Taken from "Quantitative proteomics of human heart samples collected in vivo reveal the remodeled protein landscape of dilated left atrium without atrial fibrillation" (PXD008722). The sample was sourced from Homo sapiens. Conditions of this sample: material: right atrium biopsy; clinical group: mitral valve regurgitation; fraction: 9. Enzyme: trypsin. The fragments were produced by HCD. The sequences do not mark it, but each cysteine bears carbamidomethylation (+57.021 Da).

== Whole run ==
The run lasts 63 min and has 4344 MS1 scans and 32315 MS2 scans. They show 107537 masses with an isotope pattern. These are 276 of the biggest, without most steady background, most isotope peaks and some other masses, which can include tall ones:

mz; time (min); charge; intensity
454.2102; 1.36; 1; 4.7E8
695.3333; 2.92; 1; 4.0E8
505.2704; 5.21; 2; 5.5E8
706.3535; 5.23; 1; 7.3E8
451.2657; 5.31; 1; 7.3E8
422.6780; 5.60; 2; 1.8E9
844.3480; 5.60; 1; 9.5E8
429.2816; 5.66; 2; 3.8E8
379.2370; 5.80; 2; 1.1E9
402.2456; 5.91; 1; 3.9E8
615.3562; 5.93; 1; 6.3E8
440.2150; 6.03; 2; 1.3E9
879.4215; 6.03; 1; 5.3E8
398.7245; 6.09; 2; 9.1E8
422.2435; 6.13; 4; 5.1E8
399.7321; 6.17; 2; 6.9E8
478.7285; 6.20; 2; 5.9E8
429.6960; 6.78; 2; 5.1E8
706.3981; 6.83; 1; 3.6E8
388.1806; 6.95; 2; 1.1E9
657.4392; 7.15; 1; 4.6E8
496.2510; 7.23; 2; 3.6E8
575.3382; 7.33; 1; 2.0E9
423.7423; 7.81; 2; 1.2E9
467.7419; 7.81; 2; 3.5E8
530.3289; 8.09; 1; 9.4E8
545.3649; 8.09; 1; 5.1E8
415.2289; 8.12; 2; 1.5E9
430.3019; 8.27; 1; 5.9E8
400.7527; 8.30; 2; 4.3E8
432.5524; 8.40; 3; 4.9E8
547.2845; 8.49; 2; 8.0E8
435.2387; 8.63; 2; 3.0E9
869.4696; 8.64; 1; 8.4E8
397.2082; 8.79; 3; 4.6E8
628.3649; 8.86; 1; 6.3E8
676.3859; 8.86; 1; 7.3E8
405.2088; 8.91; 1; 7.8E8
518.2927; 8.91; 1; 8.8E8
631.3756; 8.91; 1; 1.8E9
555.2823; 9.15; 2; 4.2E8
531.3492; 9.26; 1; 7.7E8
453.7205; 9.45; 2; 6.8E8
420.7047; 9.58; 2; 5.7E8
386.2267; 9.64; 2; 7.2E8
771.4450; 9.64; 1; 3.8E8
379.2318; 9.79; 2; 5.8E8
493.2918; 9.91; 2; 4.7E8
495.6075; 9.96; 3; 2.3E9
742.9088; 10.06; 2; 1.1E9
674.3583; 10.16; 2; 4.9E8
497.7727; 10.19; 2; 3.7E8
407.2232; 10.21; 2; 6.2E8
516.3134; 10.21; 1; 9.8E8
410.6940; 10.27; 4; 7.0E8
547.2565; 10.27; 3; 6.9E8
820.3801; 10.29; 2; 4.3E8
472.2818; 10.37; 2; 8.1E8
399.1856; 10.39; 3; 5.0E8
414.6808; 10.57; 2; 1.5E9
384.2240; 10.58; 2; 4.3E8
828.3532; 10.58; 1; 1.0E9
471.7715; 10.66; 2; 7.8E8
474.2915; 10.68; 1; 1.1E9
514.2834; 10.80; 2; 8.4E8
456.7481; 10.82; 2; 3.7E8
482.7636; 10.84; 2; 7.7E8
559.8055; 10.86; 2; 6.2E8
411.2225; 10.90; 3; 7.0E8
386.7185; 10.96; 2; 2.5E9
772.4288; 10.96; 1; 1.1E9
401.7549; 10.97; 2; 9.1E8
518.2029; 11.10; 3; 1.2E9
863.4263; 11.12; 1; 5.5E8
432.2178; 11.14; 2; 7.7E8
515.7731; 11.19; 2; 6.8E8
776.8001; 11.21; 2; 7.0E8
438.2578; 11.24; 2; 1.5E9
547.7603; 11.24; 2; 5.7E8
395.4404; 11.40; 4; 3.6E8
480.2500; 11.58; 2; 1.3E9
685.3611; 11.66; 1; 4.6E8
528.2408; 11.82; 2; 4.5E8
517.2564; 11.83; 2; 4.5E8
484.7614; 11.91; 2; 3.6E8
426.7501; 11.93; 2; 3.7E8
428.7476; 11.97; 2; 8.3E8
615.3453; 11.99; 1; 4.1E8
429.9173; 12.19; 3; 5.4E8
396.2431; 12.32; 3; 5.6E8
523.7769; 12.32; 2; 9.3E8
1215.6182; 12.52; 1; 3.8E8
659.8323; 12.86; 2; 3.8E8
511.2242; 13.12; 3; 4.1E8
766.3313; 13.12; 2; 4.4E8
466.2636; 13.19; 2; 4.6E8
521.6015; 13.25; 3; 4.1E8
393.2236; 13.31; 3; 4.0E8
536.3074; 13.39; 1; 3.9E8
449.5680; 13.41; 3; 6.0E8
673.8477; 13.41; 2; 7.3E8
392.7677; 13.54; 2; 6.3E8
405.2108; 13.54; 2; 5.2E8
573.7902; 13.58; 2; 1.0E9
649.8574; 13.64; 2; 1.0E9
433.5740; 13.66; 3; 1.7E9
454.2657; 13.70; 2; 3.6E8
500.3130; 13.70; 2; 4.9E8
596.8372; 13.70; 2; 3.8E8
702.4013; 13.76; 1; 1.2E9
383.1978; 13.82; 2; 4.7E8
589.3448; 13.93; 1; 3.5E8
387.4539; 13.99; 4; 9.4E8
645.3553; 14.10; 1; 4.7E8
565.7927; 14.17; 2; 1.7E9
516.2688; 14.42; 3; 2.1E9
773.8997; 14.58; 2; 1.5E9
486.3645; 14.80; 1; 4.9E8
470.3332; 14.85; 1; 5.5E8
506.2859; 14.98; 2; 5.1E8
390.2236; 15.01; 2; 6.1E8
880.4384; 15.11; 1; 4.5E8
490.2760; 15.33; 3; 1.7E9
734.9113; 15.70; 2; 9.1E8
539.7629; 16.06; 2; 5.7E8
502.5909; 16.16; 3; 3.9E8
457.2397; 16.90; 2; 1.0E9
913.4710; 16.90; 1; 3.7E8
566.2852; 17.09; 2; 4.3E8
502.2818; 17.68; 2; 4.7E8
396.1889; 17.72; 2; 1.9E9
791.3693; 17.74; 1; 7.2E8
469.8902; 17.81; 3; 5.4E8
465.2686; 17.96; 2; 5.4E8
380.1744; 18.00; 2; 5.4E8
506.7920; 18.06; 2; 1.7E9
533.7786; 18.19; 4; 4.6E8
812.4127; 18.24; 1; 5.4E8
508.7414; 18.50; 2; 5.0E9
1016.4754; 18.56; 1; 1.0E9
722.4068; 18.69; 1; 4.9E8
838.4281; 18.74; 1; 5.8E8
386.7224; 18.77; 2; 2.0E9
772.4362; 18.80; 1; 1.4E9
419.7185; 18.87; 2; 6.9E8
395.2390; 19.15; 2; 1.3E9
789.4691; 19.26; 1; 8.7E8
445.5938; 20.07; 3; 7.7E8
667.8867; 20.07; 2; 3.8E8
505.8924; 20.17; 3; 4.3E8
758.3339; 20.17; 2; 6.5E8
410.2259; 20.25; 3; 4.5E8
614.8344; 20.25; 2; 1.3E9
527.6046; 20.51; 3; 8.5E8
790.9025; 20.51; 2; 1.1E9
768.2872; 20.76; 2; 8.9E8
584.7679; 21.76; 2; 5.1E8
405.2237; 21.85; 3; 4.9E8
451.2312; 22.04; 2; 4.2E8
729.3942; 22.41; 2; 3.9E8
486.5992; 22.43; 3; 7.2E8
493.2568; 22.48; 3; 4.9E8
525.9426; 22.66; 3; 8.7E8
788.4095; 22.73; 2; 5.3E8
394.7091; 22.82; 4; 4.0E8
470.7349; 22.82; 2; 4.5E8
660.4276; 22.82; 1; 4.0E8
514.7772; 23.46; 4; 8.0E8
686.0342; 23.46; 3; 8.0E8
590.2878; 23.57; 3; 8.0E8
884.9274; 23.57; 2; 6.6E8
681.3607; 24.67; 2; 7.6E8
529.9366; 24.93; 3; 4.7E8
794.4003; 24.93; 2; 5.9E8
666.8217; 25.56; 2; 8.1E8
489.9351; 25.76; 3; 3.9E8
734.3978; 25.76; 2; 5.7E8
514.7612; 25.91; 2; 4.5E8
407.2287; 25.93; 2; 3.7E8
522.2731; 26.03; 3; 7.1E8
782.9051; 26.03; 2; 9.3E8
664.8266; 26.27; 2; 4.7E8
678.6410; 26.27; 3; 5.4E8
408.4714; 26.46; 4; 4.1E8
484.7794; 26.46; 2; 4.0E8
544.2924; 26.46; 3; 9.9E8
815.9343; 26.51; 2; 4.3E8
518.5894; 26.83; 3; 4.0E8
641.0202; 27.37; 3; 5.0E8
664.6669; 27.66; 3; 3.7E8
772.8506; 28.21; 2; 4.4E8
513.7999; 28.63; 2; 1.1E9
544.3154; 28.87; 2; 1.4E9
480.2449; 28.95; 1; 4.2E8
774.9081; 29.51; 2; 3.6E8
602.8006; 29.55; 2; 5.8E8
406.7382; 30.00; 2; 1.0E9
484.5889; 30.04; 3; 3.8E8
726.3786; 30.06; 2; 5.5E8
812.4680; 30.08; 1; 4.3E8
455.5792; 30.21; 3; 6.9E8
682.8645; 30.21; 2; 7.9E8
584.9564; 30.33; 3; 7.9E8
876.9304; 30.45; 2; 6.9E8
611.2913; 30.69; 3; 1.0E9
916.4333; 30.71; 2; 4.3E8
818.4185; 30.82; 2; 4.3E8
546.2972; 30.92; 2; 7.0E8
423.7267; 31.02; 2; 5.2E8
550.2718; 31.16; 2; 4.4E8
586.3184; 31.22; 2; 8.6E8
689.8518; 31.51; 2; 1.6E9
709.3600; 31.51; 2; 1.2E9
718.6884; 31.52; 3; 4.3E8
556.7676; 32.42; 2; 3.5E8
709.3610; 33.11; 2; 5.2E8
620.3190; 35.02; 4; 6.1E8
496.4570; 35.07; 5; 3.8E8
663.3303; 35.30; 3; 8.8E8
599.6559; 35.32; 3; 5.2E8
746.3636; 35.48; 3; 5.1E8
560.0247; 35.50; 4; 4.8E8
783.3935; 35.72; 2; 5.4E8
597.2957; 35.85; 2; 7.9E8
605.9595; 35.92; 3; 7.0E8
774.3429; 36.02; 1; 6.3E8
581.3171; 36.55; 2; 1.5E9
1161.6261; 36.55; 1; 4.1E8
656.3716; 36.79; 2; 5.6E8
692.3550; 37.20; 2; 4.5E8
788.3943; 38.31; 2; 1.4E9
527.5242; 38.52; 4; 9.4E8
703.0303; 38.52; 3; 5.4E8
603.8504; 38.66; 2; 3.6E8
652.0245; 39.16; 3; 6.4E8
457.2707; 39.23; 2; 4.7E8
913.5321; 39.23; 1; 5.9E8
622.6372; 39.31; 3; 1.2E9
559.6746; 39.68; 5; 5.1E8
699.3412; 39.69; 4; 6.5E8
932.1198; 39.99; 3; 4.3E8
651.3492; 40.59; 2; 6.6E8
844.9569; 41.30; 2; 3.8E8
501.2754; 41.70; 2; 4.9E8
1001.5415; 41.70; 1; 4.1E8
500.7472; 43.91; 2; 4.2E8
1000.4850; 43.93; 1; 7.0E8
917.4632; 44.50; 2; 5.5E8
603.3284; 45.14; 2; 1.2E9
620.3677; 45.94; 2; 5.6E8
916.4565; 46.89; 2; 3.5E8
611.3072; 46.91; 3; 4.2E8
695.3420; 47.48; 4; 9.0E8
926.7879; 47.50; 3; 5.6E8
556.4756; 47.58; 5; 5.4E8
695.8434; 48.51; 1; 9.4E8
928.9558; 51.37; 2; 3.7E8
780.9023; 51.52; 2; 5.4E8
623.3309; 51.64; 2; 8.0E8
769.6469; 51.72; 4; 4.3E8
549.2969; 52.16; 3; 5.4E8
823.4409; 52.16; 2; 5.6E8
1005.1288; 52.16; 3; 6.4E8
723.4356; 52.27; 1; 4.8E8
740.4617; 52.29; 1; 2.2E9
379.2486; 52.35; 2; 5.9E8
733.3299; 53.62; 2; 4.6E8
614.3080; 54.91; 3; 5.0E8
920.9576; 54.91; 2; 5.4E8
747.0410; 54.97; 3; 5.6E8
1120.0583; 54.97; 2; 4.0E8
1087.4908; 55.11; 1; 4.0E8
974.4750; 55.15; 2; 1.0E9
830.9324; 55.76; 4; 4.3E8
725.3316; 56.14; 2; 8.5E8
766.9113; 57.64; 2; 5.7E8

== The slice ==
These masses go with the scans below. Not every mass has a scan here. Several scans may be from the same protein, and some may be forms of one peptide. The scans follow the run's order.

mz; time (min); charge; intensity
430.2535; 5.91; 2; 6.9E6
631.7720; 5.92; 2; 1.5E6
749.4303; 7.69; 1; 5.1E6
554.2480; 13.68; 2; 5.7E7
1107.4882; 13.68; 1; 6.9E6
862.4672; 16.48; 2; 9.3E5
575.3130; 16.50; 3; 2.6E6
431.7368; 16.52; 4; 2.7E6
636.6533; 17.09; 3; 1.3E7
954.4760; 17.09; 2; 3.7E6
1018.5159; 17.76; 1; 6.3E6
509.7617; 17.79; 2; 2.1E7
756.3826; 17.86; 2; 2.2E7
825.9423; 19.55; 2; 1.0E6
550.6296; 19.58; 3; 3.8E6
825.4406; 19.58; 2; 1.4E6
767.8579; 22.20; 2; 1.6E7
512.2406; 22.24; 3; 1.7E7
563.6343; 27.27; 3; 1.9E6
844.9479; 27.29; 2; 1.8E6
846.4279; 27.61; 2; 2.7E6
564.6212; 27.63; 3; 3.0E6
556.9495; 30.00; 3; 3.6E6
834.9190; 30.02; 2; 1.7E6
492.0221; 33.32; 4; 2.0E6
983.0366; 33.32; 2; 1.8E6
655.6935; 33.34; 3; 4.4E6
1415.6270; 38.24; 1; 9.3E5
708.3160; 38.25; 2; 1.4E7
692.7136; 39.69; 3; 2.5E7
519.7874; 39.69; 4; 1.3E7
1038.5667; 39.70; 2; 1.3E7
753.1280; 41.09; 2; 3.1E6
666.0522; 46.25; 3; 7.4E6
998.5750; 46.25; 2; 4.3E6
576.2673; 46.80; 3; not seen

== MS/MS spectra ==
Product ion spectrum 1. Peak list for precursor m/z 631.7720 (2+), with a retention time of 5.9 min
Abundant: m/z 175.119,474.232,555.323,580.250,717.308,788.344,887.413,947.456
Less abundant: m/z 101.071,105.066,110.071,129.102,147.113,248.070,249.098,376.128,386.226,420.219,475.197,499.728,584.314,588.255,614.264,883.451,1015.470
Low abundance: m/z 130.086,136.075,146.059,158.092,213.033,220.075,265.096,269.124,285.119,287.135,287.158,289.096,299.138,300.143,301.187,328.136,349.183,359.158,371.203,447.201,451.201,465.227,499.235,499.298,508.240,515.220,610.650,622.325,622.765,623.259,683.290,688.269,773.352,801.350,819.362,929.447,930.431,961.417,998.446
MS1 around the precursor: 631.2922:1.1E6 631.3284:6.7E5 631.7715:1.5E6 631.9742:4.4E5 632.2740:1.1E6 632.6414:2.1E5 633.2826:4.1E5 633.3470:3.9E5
What each peak is: 175.119 [y1], 349.183 [y3], 420.219 [y4], 580.250 [y5], 717.308 [y6], 359.158 [y6^2], 788.344 [y7], 887.413 [y8], 1015.470 [y9], 508.240 [y9^2], 588.255 [y10^2], 248.070 [b2], 376.128 [b3], 475.197 [b4], 683.290 [b6], 158.092 [y1-NH3], 998.446 [y9-NH3], 499.235 [y9-H2O^2], 499.728 [y9-NH3^2], 220.075 [a2], 447.201 [a4], 622.765 [prec-H2O^2], 623.259 [prec-NH3^2], 289.096 [internal-CQ], 101.071 [Imm-Q], 110.071 [Imm-H]
Ranking:
1) SCQVAHCASSR (0.99)

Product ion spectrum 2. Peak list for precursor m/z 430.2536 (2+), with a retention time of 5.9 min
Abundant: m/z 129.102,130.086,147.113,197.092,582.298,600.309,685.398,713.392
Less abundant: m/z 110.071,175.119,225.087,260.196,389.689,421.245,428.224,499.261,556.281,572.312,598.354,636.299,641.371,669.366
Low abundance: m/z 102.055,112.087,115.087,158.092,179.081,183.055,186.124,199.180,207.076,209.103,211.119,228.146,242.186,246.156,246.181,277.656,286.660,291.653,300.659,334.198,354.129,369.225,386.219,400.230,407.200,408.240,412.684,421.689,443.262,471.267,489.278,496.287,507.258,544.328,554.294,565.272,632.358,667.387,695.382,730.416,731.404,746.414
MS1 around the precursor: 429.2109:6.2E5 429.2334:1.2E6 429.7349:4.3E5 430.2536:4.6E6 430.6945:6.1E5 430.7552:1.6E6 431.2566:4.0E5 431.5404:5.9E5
What each peak is: 147.113 [y1], 260.196 [y2], 632.358 [y6], 228.146 [b2], 428.224 [b4], 499.261 [b5], 600.309 [b6], 300.659 [b6^2], 713.392 [b7], 129.102 [y1-H2O], 130.086 [y1-NH3], 242.186 [y2-H2O], 386.219 [y7-NH3^2], 211.119 [b2-NH3], 582.298 [b6-H2O], 291.653 [b6-H2O^2], 695.382 [b7-H2O], 400.230 [a4], 471.267 [a5], 572.312 [a6], 685.398 [a7], 421.245 [prec-H2O^2], 102.055 [Imm-E], 112.087 [Imm-R-NH3]
Ranking:
1) ARAEATLK (0.98)

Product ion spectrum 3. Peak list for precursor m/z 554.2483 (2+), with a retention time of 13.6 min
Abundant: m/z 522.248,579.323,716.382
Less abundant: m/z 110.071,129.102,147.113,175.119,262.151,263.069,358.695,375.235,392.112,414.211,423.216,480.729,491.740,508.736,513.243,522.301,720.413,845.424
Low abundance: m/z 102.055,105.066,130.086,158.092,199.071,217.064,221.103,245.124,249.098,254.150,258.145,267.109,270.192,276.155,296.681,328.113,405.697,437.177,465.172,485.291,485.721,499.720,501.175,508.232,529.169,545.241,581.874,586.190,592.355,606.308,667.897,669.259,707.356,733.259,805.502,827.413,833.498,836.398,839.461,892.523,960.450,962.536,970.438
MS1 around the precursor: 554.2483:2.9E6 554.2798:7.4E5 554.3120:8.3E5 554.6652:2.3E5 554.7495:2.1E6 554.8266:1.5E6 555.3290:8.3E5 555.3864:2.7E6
What each peak is: 175.119 [y1], 262.151 [y2], 375.235 [y3], 522.301 [y4], 579.323 [y5], 716.382 [y6], 358.695 [y6^2], 845.424 [y7], 423.216 [y7^2], 960.450 [y8], 480.729 [y8^2], 263.069 [b2], 392.112 [b3], 529.169 [b4], 586.190 [b5], 733.259 [b6], 158.092 [y1-NH3], 245.124 [y2-NH3], 827.413 [y7-H2O], 414.211 [y7-H2O^2], 199.071 [b2-CH4SO], 328.113 [b3-CH4SO], 465.172 [b4-CH4SO], 669.259 [b6-CH4SO], 501.175 [a4], 522.248 [prec-CH4SO^2], 545.241 [prec-H2O^2], 249.098 [internal-EH-H2O], 267.109 [internal-EH], 102.055 [Imm-E], 110.071 [Imm-H]
Ranking:
1) M(+15.99)DEHGFISR (0.99)
Likely co-fragmented peptide: RLPPQQIEK (2+), giving 147.113 [y1], 270.192 [b2], 276.155 [y2], 592.355 [b5], 720.413 [b6], 833.498 [b7], 839.461 [y7], 962.536 [b8]

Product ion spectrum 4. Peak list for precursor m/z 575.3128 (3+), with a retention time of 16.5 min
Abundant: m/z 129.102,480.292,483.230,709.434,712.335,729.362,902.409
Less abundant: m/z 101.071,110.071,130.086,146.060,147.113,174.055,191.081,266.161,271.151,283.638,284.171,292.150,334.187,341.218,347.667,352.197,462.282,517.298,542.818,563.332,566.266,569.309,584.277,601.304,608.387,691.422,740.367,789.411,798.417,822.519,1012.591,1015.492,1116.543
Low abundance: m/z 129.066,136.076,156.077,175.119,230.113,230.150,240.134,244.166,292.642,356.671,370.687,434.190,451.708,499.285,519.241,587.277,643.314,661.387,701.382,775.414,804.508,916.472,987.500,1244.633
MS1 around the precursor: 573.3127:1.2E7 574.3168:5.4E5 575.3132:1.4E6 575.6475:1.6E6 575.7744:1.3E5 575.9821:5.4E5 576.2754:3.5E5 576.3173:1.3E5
What each peak is: 147.113 [y1], 284.171 [y2], 480.292 [y4], 608.387 [y5], 709.434 [y6], 822.519 [y7], 1012.591 [y8], 271.151 [b2], 483.230 [b4], 584.277 [b5], 292.642 [b5^2], 712.335 [b6], 356.671 [b6^2], 902.409 [b7], 451.708 [b7^2], 1015.492 [b8], 1116.543 [b9], 1244.633 [b10], 789.411 [b13^2], 129.102 [y1-H2O], 130.086 [y1-NH3], 266.161 [y2-H2O], 462.282 [y4-H2O], 691.422 [y6-H2O], 804.508 [y7-H2O], 775.414 [y13-H2O^2], 566.266 [b5-H2O], 283.638 [b5-H2O^2], 347.667 [b6-H2O^2], 987.500 [a8], 569.309 [prec-H2O^3], 230.113 [internal-TQ], 230.150 [internal-TK], 334.187 [internal-PVH], 101.071 [Imm-Q], 110.071 [Imm-H]
Ranking:
1) RNPDTQW(+3.99)ITKPVHK (0.90)

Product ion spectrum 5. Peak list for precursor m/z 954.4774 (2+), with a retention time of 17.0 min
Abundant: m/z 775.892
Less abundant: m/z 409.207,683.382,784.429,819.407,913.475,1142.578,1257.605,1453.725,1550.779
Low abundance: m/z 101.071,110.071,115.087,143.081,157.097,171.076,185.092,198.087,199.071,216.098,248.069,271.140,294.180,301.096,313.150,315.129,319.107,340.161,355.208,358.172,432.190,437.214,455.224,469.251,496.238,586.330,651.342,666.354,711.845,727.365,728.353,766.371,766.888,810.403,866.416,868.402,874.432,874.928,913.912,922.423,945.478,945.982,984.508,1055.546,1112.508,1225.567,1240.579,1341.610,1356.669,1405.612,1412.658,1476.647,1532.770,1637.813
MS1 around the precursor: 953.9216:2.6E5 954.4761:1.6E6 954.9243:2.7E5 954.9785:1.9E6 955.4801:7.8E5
What each peak is: 586.330 [y5], 683.382 [y6], 784.429 [y7], 913.475 [y8], 984.508 [y9], 1055.546 [y10], 1142.578 [y11], 1257.605 [y12], 1356.669 [y13], 1453.725 [y14], 727.365 [y14^2], 1550.779 [y15], 775.892 [y15^2], 1637.813 [y16], 819.407 [y16^2], 143.081 [b2], 271.140 [b3], 358.172 [b4], 455.224 [b5], 651.342 [b7], 766.371 [b8], 1225.567 [b13], 666.354 [y6-NH3], 1240.579 [y12-NH3], 1532.770 [y15-H2O], 766.888 [y15-H2O^2], 810.403 [y16-H2O^2], 874.432 [y17-H2O^2], 874.928 [y17-NH3^2], 340.161 [b4-H2O], 437.214 [b5-H2O], 115.087 [a2], 945.478 [prec-H2O^2], 157.097 [internal-SP-CO], 185.092 [internal-SP], 198.087 [internal-QS-H2O], 216.098 [internal-QS], 294.180 [internal-PPV], 313.150 [internal-QSP], 409.207 [internal-PPVD], 496.238 [internal-PPVDS], 101.071 [Imm-Q], 945.982 [prec-H2O^2+i]
Ranking:
1) AAQSPPVDSAAETPPREGK (0.99)

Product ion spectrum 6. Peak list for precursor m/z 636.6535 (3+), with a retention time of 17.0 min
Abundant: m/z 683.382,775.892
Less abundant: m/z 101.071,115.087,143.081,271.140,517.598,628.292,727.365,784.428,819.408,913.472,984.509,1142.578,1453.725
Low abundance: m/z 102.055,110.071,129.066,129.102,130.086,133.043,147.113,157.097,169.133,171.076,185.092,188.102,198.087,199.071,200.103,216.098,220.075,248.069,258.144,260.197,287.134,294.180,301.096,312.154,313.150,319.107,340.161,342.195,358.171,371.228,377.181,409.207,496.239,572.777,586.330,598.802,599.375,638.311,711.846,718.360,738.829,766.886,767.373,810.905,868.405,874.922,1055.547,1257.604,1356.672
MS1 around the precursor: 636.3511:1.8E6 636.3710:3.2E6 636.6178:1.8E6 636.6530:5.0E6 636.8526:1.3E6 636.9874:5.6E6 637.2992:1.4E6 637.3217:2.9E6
Same neutral mass as scan 5, in a different charge state and at about the same time. Shared peaks include scan 5's y10, y11, y12, y13, y14, y14^2, y15^2 and y16^2.
What each peak is: 147.113 [y1], 586.330 [y5], 683.382 [y6], 342.195 [y6^2], 784.428 [y7], 913.472 [y8], 984.509 [y9], 1055.547 [y10], 1142.578 [y11], 1257.604 [y12], 1356.672 [y13], 1453.725 [y14], 727.365 [y14^2], 775.892 [y15^2], 819.408 [y16^2], 143.081 [b2], 271.140 [b3], 358.171 [b4], 129.102 [y1-H2O], 130.086 [y1-NH3], 718.360 [y14-H2O^2], 766.886 [y15-H2O^2], 767.373 [y15-NH3^2], 874.922 [y17-NH3^2], 340.161 [b4-H2O], 115.087 [a2], 157.097 [internal-SP-CO], 185.092 [internal-SP], 188.102 [internal-QS-CO], 198.087 [internal-QS-H2O], 200.103 [internal-AQ], 216.098 [internal-QS], 287.134 [internal-AQS], 294.180 [internal-PPV], 312.154 [internal-PVD], 313.150 [internal-QSP], 409.207 [internal-PPVD], 496.239 [internal-PPVDS], 101.071 [Imm-Q], 102.055 [Imm-E]
Ranking:
1) AAQSPPVDSAAETPPREGK (0.99)

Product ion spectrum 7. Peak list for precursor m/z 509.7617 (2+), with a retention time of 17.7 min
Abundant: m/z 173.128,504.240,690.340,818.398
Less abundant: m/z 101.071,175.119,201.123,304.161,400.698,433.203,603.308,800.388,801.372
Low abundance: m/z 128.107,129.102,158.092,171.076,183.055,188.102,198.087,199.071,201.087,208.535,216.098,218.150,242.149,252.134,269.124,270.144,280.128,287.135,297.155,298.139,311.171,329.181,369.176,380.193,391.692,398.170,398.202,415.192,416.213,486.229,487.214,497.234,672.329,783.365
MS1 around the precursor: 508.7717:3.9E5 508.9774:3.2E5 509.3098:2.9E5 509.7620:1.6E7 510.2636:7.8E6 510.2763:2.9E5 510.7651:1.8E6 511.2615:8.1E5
What each peak is: 175.119 [y1], 304.161 [y2], 433.203 [y3], 504.240 [y4], 603.308 [y5], 690.340 [y6], 818.398 [y7], 201.123 [b2], 329.181 [b3], 416.213 [b4], 158.092 [y1-NH3], 287.135 [y2-NH3], 415.192 [y3-H2O], 486.229 [y4-H2O], 487.214 [y4-NH3], 672.329 [y6-H2O], 800.388 [y7-H2O], 801.372 [y7-NH3], 400.698 [y7-H2O^2], 311.171 [b3-H2O], 398.202 [b4-H2O], 173.128 [a2], 188.102 [internal-QS-CO], 198.087 [internal-QS-H2O], 201.087 [internal-AE], 216.098 [internal-QS], 242.149 [internal-LQ], 101.071 [Imm-Q]
Ranking:
1) SLQSVAEER (0.99)

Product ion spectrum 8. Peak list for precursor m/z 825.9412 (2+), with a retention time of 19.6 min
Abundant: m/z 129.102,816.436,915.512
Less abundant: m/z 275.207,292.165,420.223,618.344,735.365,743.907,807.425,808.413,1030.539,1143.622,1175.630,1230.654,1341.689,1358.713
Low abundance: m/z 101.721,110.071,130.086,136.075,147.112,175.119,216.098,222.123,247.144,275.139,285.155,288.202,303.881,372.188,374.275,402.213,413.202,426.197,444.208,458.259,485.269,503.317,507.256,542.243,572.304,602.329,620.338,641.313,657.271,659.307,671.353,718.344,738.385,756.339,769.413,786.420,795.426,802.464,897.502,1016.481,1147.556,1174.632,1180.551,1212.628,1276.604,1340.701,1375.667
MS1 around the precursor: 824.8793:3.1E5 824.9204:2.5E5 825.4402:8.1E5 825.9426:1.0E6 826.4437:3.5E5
What each peak is: 147.112 [y1], 275.207 [y2], 374.275 [y3], 503.317 [y4], 618.344 [y5], 915.512 [y8], 458.259 [y8^2], 1030.539 [y9], 1143.622 [y10], 1230.654 [y11], 1358.713 [y12], 743.907 [y13^2], 292.165 [b2], 420.223 [b3], 507.256 [b4], 620.338 [b5], 735.365 [b6], 1147.556 [b10], 1276.604 [b11], 1375.667 [b12], 129.102 [y1-H2O], 130.086 [y1-NH3], 897.502 [y8-H2O], 1340.701 [y12-H2O], 1341.689 [y12-NH3], 671.353 [y12-NH3^2], 275.139 [b2-NH3], 402.213 [b3-H2O], 602.329 [b5-H2O], 718.344 [b6-NH3], 816.436 [prec-H2O^2], 216.098 [internal-QS], 413.202 [internal-SLDP], 444.208 [internal-QSLD], 542.243 [internal-PTVDE], 641.313 [internal-PTVDEV], 136.075 [Imm-Y]
Ranking:
1) YKQSLDPTVDEVKK selected as M+1 (0.99)

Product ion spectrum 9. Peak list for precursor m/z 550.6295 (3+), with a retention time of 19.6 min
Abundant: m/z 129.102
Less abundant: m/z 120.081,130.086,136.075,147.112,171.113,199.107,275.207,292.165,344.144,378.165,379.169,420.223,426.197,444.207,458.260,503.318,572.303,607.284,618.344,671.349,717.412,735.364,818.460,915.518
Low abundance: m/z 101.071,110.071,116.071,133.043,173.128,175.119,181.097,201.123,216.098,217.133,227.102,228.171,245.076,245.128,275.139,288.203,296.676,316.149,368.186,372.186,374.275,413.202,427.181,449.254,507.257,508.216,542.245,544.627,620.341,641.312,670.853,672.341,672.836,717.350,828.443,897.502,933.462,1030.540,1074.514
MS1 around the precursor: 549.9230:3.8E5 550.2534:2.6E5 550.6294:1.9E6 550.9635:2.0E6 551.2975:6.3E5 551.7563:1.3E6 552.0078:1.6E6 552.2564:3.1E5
What each peak is: 147.112 [y1], 275.207 [y2], 374.275 [y3], 503.318 [y4], 618.344 [y5], 717.412 [y6], 818.460 [y7], 915.518 [y8], 458.260 [y8^2], 1030.540 [y9], 292.165 [b2], 420.223 [b3], 507.257 [b4], 620.341 [b5], 735.364 [b6], 368.186 [b6^2], 933.462 [b8], 129.102 [y1-H2O], 130.086 [y1-NH3], 897.502 [y8-H2O], 449.254 [y8-H2O^2], 670.853 [y12-H2O^2], 671.349 [y12-NH3^2], 275.139 [b2-NH3], 245.128 [b4-H2O^2], 717.350 [b6-H2O], 544.627 [prec-H2O^3], 171.113 [internal-PT-CO], 173.128 [internal-SL-CO], 181.097 [internal-PT-H2O], 199.107 [internal-PT], 201.123 [internal-SL], 216.098 [internal-QS], 228.171 [internal-VK], 245.076 [internal-DE], 316.149 [internal-SLD], 344.144 [internal-VDE], 413.202 [internal-SLDP], 444.207 [internal-QSLD], 542.245 [internal-PTVDE], 641.312 [internal-PTVDEV], 101.071 [Imm-Q], 136.075 [Imm-Y]
Ranking:
1) YKQSLDPTVDEVKK (0.99)

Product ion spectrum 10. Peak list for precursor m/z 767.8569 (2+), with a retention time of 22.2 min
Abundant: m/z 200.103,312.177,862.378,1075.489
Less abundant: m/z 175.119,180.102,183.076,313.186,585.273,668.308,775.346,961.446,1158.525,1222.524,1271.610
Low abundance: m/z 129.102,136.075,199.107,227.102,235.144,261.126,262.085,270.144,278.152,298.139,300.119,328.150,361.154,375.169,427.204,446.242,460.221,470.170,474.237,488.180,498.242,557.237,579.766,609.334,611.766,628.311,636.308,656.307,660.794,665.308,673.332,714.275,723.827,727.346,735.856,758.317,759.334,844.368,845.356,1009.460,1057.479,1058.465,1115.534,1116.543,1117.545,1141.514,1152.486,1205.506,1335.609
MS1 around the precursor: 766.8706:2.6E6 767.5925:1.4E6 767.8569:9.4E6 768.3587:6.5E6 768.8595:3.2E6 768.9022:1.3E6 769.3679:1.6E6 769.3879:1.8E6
What each peak is: 175.119 [y1], 312.177 [y2], 427.204 [y3], 498.242 [y4], 585.273 [y5], 775.346 [y6], 862.378 [y7], 961.446 [y8], 1075.489 [y9], 1222.524 [y10], 611.766 [y10^2], 1335.609 [y11], 668.308 [y11^2], 200.103 [b2], 313.186 [b3], 460.221 [b4], 673.332 [b6], 758.317 [y6-NH3], 844.368 [y7-H2O], 845.356 [y7-NH3], 1057.479 [y9-H2O], 1058.465 [y9-NH3], 1158.525 [y10-CH4SO], 579.766 [y10-CH4SO^2], 1271.610 [y11-CH4SO], 636.308 [y11-CH4SO^2], 723.827 [y12-NH3^2], 183.076 [b2-NH3], 557.237 [b5-NH3], 609.334 [b6-CH4SO], 656.307 [b6-NH3], 735.856 [prec-CH4SO^2], 261.126 [internal-IM(+15.99)], 262.085 [internal-M(+15.99)N], 361.154 [internal-M(+15.99)NV], 375.169 [internal-IM(+15.99)N], 474.237 [internal-IM(+15.99)NV]
Ranking:
1) AQIM(+15.99)NVSW(+3.99)SADHR (0.90)

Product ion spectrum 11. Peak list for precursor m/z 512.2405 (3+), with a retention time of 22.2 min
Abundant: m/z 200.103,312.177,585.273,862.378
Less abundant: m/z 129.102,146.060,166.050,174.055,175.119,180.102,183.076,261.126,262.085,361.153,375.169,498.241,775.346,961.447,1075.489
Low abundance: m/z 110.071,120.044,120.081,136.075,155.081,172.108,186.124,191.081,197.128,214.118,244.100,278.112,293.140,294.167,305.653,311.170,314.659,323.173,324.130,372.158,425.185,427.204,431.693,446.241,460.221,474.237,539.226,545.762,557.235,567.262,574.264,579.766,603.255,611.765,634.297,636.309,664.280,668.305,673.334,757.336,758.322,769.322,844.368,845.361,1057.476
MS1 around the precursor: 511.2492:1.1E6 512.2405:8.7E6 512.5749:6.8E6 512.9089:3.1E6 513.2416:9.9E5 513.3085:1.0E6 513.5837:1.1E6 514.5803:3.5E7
Same neutral mass as scan 10, at another charge and at about the same time. Recurring here: scan 10's y4, y5, y6, y7, y8, y9, y10^2 and y11^2.
What each peak is: 175.119 [y1], 312.177 [y2], 427.204 [y3], 498.241 [y4], 585.273 [y5], 293.140 [y5^2], 775.346 [y6], 862.378 [y7], 431.693 [y7^2], 961.447 [y8], 1075.489 [y9], 611.765 [y10^2], 668.305 [y11^2], 200.103 [b2], 460.221 [b4], 574.264 [b5], 673.334 [b6], 294.167 [y2-H2O], 567.262 [y5-H2O], 757.336 [y6-H2O], 758.322 [y6-NH3], 844.368 [y7-H2O], 1057.476 [y9-H2O], 579.766 [y10-CH4SO^2], 603.255 [y10-NH3^2], 636.309 [y11-CH4SO^2], 183.076 [b2-NH3], 557.235 [b5-NH3], 172.108 [a2], 186.124 [internal-NV-CO], 214.118 [internal-NV], 261.126 [internal-IM(+15.99)], 262.085 [internal-M(+15.99)N], 278.112 [internal-SW(+3.99)], 324.130 [internal-ADH], 361.153 [internal-M(+15.99)NV], 375.169 [internal-IM(+15.99)N], 474.237 [internal-IM(+15.99)NV], 110.071 [Imm-H]
Ranking:
1) AQIM(+15.99)NVSW(+3.99)SADHR (0.90)

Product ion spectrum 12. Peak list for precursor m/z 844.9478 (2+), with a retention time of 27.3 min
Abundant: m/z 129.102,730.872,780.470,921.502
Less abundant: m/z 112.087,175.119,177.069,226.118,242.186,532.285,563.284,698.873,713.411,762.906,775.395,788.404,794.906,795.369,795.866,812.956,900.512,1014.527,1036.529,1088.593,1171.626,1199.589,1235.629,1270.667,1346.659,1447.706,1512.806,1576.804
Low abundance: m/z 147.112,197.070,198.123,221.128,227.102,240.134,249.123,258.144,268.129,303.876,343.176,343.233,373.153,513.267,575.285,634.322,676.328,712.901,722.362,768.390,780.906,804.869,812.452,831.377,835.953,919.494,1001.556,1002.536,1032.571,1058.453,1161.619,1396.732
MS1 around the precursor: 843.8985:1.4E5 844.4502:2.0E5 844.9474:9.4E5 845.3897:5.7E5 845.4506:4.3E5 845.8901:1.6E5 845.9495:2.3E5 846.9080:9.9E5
What each peak is: 147.112 [y1], 921.502 [y8], 1036.529 [y9], 1199.589 [y10], 1346.659 [y11], 1447.706 [y12], 788.404 [y13^2], 242.186 [b2], 343.233 [b3], 768.390 [b6], 722.362 [b12^2], 129.102 [y1-H2O], 513.267 [internal-PETGK], 676.328 [internal-PETGKY]
Ranking:
1) IKTFYDPETGKYVK (0.99)

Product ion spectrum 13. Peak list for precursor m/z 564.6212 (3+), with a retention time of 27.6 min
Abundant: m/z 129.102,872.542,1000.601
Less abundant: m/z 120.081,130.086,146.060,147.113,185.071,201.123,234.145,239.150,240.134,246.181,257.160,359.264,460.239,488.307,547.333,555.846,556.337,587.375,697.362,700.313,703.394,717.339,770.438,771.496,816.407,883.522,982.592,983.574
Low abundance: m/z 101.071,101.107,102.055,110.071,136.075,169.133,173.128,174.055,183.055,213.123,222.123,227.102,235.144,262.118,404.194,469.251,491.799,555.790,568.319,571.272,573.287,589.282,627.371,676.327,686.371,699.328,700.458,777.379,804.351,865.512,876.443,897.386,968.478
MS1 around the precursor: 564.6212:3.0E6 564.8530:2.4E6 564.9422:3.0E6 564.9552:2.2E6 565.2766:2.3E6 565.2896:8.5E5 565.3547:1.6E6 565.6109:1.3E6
What each peak is: 147.113 [y1], 234.145 [y2], 460.239 [y4], 589.282 [y5], 717.339 [y6], 816.407 [y7], 201.123 [b2], 573.287 [b5], 686.371 [b6], 876.443 [b7], 129.102 [y1-H2O], 130.086 [y1-NH3], 571.272 [y5-H2O], 699.328 [y6-H2O], 700.313 [y6-NH3], 173.128 [a2], 101.071 [Imm-Q], 101.107 [Imm-K], 102.055 [Imm-E]
Ranking:
1) VTEKDIW(+3.99)VQEPESK (0.90)

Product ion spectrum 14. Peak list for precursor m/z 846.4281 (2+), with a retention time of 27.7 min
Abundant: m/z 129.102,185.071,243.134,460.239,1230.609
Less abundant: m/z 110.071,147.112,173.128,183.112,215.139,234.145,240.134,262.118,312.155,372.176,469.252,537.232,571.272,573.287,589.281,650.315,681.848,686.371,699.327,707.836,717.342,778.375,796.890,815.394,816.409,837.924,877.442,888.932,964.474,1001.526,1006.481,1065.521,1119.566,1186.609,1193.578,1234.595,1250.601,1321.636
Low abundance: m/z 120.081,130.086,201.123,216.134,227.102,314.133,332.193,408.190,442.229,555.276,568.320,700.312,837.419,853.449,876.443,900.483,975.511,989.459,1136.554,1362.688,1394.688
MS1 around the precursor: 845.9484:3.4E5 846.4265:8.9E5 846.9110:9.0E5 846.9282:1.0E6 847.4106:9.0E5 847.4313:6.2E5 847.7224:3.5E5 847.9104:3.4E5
Same neutral mass as scan 13, at another charge and at about the same time. Recurring here: that scan's b6, b7, y1, y2, y4, y5, y6 and y7.
What each peak is: 147.112 [y1], 234.145 [y2], 460.239 [y4], 589.281 [y5], 717.342 [y6], 816.409 [y7], 1006.481 [y8], 1119.566 [y9], 1234.595 [y10], 1362.688 [y11], 681.848 [y11^2], 796.890 [y13^2], 201.123 [b2], 573.287 [b5], 686.371 [b6], 876.443 [b7], 975.511 [b8], 129.102 [y1-H2O], 130.086 [y1-NH3], 216.134 [y2-H2O], 442.229 [y4-H2O], 571.272 [y5-H2O], 699.327 [y6-H2O], 700.312 [y6-NH3], 989.459 [y8-NH3], 183.112 [b2-H2O], 312.155 [b3-H2O], 555.276 [b5-H2O], 173.128 [a2], 837.419 [prec-H2O^2], 227.102 [internal-EP], 314.133 [internal-PES], 837.924 [prec-H2O^2+i]
Ranking:
1) VTEKDIW(+3.99)VQEPESK (0.90)

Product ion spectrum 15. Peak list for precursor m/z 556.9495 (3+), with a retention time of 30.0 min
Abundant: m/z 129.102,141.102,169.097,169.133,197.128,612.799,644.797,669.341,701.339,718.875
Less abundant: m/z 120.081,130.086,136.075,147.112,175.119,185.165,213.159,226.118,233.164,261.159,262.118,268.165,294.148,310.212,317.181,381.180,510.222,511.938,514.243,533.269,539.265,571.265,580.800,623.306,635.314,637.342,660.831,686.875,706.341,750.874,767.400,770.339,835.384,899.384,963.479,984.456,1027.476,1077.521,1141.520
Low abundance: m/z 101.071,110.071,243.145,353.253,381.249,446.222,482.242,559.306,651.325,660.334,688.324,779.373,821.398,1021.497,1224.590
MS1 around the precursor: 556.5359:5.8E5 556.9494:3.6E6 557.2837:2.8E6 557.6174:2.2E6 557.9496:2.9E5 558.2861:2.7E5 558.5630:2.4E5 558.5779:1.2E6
What each peak is: 147.112 [y1], 294.148 [y2], 381.180 [y3], 510.222 [y4], 623.306 [y5], 770.339 [y6], 899.384 [y7], 1027.476 [y8], 514.243 [y8^2], 1141.520 [y9], 571.265 [y9^2], 644.797 [y10^2], 701.339 [y11^2], 750.874 [y12^2], 533.269 [y13^3], 169.097 [b2], 268.165 [b3], 381.249 [b4], 129.102 [y1-H2O], 130.086 [y1-NH3], 317.181 [y3-CH4SO], 446.222 [y4-CH4SO], 559.306 [y5-CH4SO], 706.341 [y6-CH4SO], 835.384 [y7-CH4SO], 963.479 [y8-CH4SO], 482.242 [y8-CH4SO^2], 1077.521 [y9-CH4SO], 539.265 [y9-CH4SO^2], 1224.590 [y10-CH4SO], 612.799 [y10-CH4SO^2], 669.341 [y11-CH4SO^2], 718.875 [y12-CH4SO^2], 141.102 [a2], 353.253 [a4], 169.133 [internal-PV-CO], 185.165 [internal-VL-CO], 197.128 [internal-PV], 213.159 [internal-VL], 233.164 [internal-LF-CO], 243.145 [internal-NK], 261.159 [internal-LF], 262.118 [internal-FN], 310.212 [internal-PVL], 120.081 [Imm-F]
Ranking:
1) APVLFNKEM(+15.99)IESM(+15.99)K (0.99)

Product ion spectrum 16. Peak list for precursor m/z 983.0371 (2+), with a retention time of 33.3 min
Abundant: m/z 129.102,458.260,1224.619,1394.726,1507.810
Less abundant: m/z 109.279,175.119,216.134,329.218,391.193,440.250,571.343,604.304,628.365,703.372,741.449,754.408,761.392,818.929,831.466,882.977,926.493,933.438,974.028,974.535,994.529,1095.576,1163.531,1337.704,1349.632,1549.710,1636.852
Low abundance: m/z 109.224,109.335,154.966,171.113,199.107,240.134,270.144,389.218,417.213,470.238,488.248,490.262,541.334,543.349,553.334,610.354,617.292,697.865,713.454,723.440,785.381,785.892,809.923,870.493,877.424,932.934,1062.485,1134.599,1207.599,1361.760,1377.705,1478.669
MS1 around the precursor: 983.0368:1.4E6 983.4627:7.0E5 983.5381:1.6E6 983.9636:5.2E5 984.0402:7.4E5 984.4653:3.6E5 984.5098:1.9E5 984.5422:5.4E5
What each peak is: 175.119 [y1], 391.193 [y3], 490.262 [y4], 604.304 [y5], 703.372 [y6], 831.466 [y7], 994.529 [y8], 1095.576 [y9], 1224.619 [y10], 1337.704 [y11], 1394.726 [y12], 697.865 [y12^2], 1507.810 [y13], 754.408 [y13^2], 1636.852 [y14], 818.929 [y14^2], 882.977 [y15^2], 926.493 [y16^2], 329.218 [b3], 458.260 [b4], 571.343 [b5], 628.365 [b6], 741.449 [b7], 870.493 [b8], 1134.599 [b10], 1361.760 [b12], 1207.599 [y10-NH3], 1377.705 [y12-NH3], 809.923 [y14-H2O^2], 440.250 [b4-H2O], 553.334 [b5-H2O], 610.354 [b6-H2O], 723.440 [b7-H2O], 543.349 [a5], 713.454 [a7], 974.028 [prec-H2O^2], 171.113 [internal-LG], 216.134 [internal-SK], 974.535 [prec-H2O^2+i]
Ranking:
1) LSKELGIETYKVNVSER (0.99)

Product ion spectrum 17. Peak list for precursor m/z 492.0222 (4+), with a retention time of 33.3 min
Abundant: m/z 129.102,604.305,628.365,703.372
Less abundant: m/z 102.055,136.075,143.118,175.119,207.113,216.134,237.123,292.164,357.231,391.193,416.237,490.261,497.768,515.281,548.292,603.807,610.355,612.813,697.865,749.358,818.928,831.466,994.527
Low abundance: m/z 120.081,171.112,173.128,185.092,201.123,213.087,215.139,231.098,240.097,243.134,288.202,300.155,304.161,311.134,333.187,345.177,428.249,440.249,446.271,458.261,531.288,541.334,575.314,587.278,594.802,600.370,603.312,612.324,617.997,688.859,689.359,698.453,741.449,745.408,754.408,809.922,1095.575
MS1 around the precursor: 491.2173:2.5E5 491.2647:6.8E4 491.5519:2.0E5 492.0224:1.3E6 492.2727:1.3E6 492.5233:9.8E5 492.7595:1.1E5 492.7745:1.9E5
The same neutral mass as scan 16, at another charge and at about the same time. Recurring here: that scan's y5, y6, y7, y8, y9, y12^2, y13^2 and y14^2.
What each peak is: 175.119 [y1], 304.161 [y2], 391.193 [y3], 490.261 [y4], 604.305 [y5], 703.372 [y6], 831.466 [y7], 416.237 [y7^2], 994.527 [y8], 497.768 [y8^2], 1095.575 [y9], 548.292 [y9^2], 612.813 [y10^2], 697.865 [y12^2], 754.408 [y13^2], 818.928 [y14^2], 617.997 [y16^3], 201.123 [b2], 458.261 [b4], 628.365 [b6], 741.449 [b7], 237.123 [y4-NH3^2], 587.278 [y5-NH3], 603.807 [y10-H2O^2], 688.859 [y12-H2O^2], 689.359 [y12-NH3^2], 745.408 [y13-H2O^2], 809.922 [y14-H2O^2], 440.249 [b4-H2O], 610.355 [b6-H2O], 173.128 [a2], 600.370 [a6], 143.118 [internal-LG-CO], 171.112 [internal-LG], 213.087 [internal-ET-H2O], 215.139 [internal-EL-CO], 216.134 [internal-SK], 231.098 [internal-ET], 243.134 [internal-EL], 292.164 [internal-YK], 300.155 [internal-ELG], 345.177 [internal-SKE], 428.249 [internal-KELG], 102.055 [Imm-E], 136.075 [Imm-Y]
Ranking:
1) LSKELGIETYKVNVSER (0.99)

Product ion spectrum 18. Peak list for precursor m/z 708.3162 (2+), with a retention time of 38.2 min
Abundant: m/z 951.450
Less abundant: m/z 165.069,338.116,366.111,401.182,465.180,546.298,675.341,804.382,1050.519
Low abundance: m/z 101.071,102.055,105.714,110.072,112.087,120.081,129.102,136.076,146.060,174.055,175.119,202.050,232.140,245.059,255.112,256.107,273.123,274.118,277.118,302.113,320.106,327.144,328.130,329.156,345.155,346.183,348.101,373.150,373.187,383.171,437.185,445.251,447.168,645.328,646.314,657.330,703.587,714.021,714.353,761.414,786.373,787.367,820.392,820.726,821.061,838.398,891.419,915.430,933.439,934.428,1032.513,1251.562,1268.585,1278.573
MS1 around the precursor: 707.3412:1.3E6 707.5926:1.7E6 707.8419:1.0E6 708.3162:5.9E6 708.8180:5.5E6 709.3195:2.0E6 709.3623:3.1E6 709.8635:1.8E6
What each peak is: 175.119 [y1], 232.140 [y2], 346.183 [y3], 445.251 [y4], 546.298 [y5], 675.341 [y6], 804.382 [y7], 951.450 [y8], 1050.519 [y9], 1268.585 [y10], 366.111 [b2], 465.180 [b3], 329.156 [y3-NH3], 657.330 [y6-H2O], 786.373 [y7-H2O], 933.439 [y8-H2O], 934.428 [y8-NH3], 1032.513 [y9-H2O], 1251.562 [y10-NH3], 302.113 [b2-CH4SO], 348.101 [b2-H2O], 401.182 [b3-CH4SO], 447.168 [b3-H2O], 338.116 [a2], 437.185 [a3], 277.118 [internal-FE], 102.055 [Imm-E], 112.087 [Imm-R-NH3], 120.081 [Imm-F]
Ranking:
1) M(+15.99)W(+31.99)VFEETVNGR (0.90)

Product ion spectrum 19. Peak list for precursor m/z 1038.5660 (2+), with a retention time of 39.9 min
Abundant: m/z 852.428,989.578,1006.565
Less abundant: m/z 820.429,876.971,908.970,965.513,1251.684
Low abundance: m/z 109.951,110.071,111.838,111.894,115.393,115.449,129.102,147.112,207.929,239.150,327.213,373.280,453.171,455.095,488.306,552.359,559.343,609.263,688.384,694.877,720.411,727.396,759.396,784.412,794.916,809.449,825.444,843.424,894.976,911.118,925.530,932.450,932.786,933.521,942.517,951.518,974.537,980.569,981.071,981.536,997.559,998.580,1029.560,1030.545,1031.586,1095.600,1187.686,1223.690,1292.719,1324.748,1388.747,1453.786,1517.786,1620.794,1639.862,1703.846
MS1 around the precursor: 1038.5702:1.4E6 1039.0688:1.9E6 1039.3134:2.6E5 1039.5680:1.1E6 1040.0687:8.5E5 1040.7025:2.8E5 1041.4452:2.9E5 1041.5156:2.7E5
What each peak is: 147.112 [y1], 373.280 [y3], 488.306 [y4], 559.343 [y5], 688.384 [y6], 825.444 [y7], 981.536 [y9], 1292.719 [y12], 327.213 [b3], 784.412 [b7], 1095.600 [b10], 1251.684 [b12], 1388.747 [b13], 694.877 [b13^2], 1517.786 [b14], 759.396 [b14^2], 794.916 [b15^2], 1703.846 [b16], 852.428 [b16^2], 908.970 [b17^2], 965.513 [b18^2], 129.102 [y1-H2O], 239.150 [b2-NH3], 720.411 [b7-CH4SO], 1187.686 [b12-CH4SO], 1324.748 [b13-CH4SO], 1453.786 [b14-CH4SO], 843.424 [b16-H2O^2], 1223.690 [a12], 1006.565 [prec-CH4SO^2], 1029.560 [prec-H2O^2], 453.171 [internal-HEAD], 110.071 [Imm-H]
Ranking:
1) VRAPM(+15.99)VNPTLGVHEADLLK (0.99)

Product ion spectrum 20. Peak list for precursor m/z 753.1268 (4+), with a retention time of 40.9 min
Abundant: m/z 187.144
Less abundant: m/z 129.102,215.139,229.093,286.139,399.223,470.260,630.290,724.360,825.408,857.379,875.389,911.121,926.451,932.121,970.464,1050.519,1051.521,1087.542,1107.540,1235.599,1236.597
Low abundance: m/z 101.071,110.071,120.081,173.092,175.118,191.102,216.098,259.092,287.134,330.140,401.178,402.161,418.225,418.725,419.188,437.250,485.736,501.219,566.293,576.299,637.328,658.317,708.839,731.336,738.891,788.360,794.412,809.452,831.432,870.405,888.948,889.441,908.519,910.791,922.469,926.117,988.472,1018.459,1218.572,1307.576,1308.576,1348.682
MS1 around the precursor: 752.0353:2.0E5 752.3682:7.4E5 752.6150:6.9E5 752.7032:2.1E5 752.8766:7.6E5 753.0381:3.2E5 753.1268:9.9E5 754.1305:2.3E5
What each peak is: 175.118 [y1], 437.250 [y3], 566.293 [y4], 637.328 [y5], 724.360 [y6], 825.408 [y7], 1050.519 [y9], 1107.540 [y10], 1235.599 [y11], 1348.682 [y12], 738.891 [y13^2], 831.432 [y15^2], 888.948 [y16^2], 932.121 [y24^3], 215.139 [b2], 1218.572 [y11-NH3], 794.412 [y14-NH3^2], 187.144 [a2], 286.139 [internal-LN(+0.98)G], 501.219 [internal-EELE], 101.071 [Imm-Q], 889.441 [y16^2+i], 1051.521 [y9+i], 1236.597 [y11+i]
Ranking:
1) TIEELEKEM(+15.99)LN(+0.98)GQKLQGPQTSAEVYR selected as M+1 (0.90)

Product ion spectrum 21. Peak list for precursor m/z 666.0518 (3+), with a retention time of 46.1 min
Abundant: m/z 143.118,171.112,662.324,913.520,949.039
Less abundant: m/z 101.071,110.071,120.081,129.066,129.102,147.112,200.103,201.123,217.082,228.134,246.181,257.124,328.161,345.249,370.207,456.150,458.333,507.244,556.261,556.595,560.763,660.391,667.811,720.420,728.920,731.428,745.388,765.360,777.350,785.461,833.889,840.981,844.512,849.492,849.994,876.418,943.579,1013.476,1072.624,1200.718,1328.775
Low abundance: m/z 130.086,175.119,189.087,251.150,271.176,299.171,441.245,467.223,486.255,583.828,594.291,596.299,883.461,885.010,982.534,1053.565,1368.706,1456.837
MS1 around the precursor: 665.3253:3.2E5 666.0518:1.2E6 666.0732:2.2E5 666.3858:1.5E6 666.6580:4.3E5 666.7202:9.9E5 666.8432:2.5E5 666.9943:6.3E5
What each peak is: 147.112 [y1], 246.181 [y2], 345.249 [y3], 458.333 [y4], 660.391 [y6], 731.428 [y7], 844.512 [y8], 943.579 [y9], 1072.624 [y10], 1200.718 [y11], 1328.775 [y13], 1456.837 [y14], 728.920 [y14^2], 785.461 [y15^2], 849.492 [y16^2], 885.010 [y17^2], 913.520 [y18^2], 949.039 [y19^2], 171.112 [b2], 228.134 [b3], 299.171 [b4], 1053.565 [b11], 129.102 [y1-H2O], 130.086 [y1-NH3], 840.981 [y16-NH3^2], 143.118 [a2], 271.176 [a4], 129.066 [internal-AG], 200.103 [internal-AQ], 257.124 [internal-GAQ], 328.161 [internal-AGAQ], 370.207 [internal-QIQ], 441.245 [internal-AQIQ], 101.071 [Imm-Q], 849.994 [y16^2+i]
Ranking:
1) VAGAQIQGAKEVLASDLVVK (0.99)

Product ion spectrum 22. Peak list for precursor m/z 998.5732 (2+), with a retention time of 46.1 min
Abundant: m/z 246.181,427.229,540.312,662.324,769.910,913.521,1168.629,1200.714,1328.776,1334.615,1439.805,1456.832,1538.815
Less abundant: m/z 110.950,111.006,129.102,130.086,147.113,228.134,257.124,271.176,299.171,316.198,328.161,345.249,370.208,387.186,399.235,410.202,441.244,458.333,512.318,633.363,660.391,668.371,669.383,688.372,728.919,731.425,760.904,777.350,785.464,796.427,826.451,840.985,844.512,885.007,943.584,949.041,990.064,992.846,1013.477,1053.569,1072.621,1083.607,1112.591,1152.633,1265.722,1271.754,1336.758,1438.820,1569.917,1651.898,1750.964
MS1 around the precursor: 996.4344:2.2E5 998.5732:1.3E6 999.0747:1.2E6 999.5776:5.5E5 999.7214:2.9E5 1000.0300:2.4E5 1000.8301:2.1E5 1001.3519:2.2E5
The same neutral mass as scan 21, in a different charge state and at about the same time. Recurring here: scan 21's y11, y13, y14, y14^2, y15^2, y17^2, y18^2 and y19^2.
What each peak is: 147.113 [y1], 246.181 [y2], 345.249 [y3], 458.333 [y4], 660.391 [y6], 731.425 [y7], 844.512 [y8], 943.584 [y9], 1072.621 [y10], 1200.714 [y11], 1271.754 [y12], 1328.776 [y13], 1456.832 [y14], 728.919 [y14^2], 1569.917 [y15], 785.464 [y15^2], 885.007 [y17^2], 913.521 [y18^2], 949.041 [y19^2], 228.134 [b3], 299.171 [b4], 427.229 [b5], 540.312 [b6], 668.371 [b7], 796.427 [b9], 1053.569 [b11], 1152.633 [b12], 1265.722 [b13], 633.363 [b13^2], 1336.758 [b14], 1538.815 [b16], 769.910 [b16^2], 1651.898 [b17], 826.451 [b17^2], 1750.964 [b18], 129.102 [y1-H2O], 130.086 [y1-NH3], 1438.820 [y14-H2O], 1439.805 [y14-NH3], 840.985 [y16-NH3^2], 410.202 [b5-NH3], 760.904 [b16-H2O^2], 271.176 [a4], 399.235 [a5], 512.318 [a6], 990.064 [prec-NH3^2], 257.124 [internal-GAQ], 328.161 [internal-AGAQ], 370.208 [internal-QIQ], 387.186 [internal-LASD], 441.244 [internal-AQIQ]
Ranking:
1) VAGAQIQGAKEVLASDLVVK (0.99)

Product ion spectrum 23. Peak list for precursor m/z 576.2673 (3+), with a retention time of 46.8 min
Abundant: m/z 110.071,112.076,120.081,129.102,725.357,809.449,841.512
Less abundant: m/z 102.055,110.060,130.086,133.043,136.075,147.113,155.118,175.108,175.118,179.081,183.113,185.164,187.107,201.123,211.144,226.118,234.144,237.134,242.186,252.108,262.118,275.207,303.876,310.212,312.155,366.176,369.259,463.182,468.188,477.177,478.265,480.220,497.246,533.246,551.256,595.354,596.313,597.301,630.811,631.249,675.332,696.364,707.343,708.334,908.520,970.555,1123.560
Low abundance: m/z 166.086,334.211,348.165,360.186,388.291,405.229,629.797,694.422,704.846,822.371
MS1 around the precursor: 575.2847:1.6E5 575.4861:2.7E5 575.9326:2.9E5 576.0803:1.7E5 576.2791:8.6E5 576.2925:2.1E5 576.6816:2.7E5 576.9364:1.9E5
What each peak is: none
Ranking: no reliable match

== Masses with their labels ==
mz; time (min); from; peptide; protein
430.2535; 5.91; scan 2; ARAEATLK; EIF5B
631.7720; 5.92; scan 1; SCQVAHCASSR; EP300
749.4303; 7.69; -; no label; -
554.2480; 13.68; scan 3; M(+15.99)DEHGFISR; HSPB3
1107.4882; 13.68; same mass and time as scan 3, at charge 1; M(+15.99)DEHGFISR; HSPB3
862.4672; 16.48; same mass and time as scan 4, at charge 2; RNPDTQW(+3.99)ITKPVHK; RPL15
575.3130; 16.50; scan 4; RNPDTQW(+3.99)ITKPVHK; RPL15
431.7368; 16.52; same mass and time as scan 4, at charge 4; RNPDTQW(+3.99)ITKPVHK; RPL15
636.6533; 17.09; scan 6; AAQSPPVDSAAETPPREGK; HSPB3
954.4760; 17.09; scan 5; AAQSPPVDSAAETPPREGK; HSPB3
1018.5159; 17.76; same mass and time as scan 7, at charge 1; SLQSVAEER; RPL15
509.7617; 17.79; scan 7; SLQSVAEER; RPL15
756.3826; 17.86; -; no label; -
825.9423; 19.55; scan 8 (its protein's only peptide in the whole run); YKQSLDPTVDEVKK selected as M+1; RPTOR (rests on one peptide)
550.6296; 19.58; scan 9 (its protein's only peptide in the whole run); YKQSLDPTVDEVKK; RPTOR (rests on one peptide)
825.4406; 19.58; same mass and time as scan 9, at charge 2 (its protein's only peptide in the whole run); YKQSLDPTVDEVKK; RPTOR (rests on one peptide)
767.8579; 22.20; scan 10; AQIM(+15.99)NVSW(+3.99)SADHR; DBT
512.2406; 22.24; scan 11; AQIM(+15.99)NVSW(+3.99)SADHR; DBT
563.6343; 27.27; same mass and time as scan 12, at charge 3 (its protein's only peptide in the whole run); IKTFYDPETGKYVK; CEFIP (rests on one peptide)
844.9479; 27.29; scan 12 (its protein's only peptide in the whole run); IKTFYDPETGKYVK; CEFIP (rests on one peptide)
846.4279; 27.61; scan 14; VTEKDIW(+3.99)VQEPESK; MAOA
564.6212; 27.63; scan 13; VTEKDIW(+3.99)VQEPESK; MAOA
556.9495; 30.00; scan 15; APVLFNKEM(+15.99)IESM(+15.99)K; NNT
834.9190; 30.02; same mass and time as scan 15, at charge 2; APVLFNKEM(+15.99)IESM(+15.99)K; NNT
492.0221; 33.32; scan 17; LSKELGIETYKVNVSER; MAOA
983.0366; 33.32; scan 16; LSKELGIETYKVNVSER; MAOA
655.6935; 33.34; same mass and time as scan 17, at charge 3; LSKELGIETYKVNVSER; MAOA
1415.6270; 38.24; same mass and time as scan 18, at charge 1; M(+15.99)W(+31.99)VFEETVNGR; GPD1L
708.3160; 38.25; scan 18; M(+15.99)W(+31.99)VFEETVNGR; GPD1L
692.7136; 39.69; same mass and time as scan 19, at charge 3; VRAPM(+15.99)VNPTLGVHEADLLK; NNT
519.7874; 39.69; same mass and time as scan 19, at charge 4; VRAPM(+15.99)VNPTLGVHEADLLK; NNT
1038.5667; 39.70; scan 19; VRAPM(+15.99)VNPTLGVHEADLLK; NNT
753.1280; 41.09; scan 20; TIEELEKEM(+15.99)LN(+0.98)GQKLQGPQTSAEVYR selected as M+1; GPD1L
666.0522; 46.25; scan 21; VAGAQIQGAKEVLASDLVVK; NNT
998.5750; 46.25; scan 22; VAGAQIQGAKEVLASDLVVK; NNT
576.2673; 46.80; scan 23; no label; -

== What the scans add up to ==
- Scans 3, 5 and 6: 2 peptides of Heat shock protein beta-3 (HSPB3, Q12988). These scans cover residues 50-68 and 104-112 of its 150 residues.
- Scans 4 and 7: 2 peptides of Large ribosomal subunit protein eL15 (RPL15, P61313). These scans cover residues 97-105 and 144-157 of its 204 residues.
- Scans 13, 14, 16 and 17: 2 peptides of Amine oxidase [flavin-containing] A (MAOA, P21397). These scans cover residues 80-96 and 466-479 of its 527 residues.
- Scans 15, 19, 21 and 22: 3 peptides of NAD(P) transhydrogenase, mitochondrial (NNT, Q13423). These scans cover residues 108-146 and 325-338 of its 1086 residues.
- Scans 18 and 20: 2 peptides of Glycerol-3-phosphate dehydrogenase 1-like protein (GPD1L, Q8N335). These scans cover residues 40-50 and 285-310 of its 351 residues.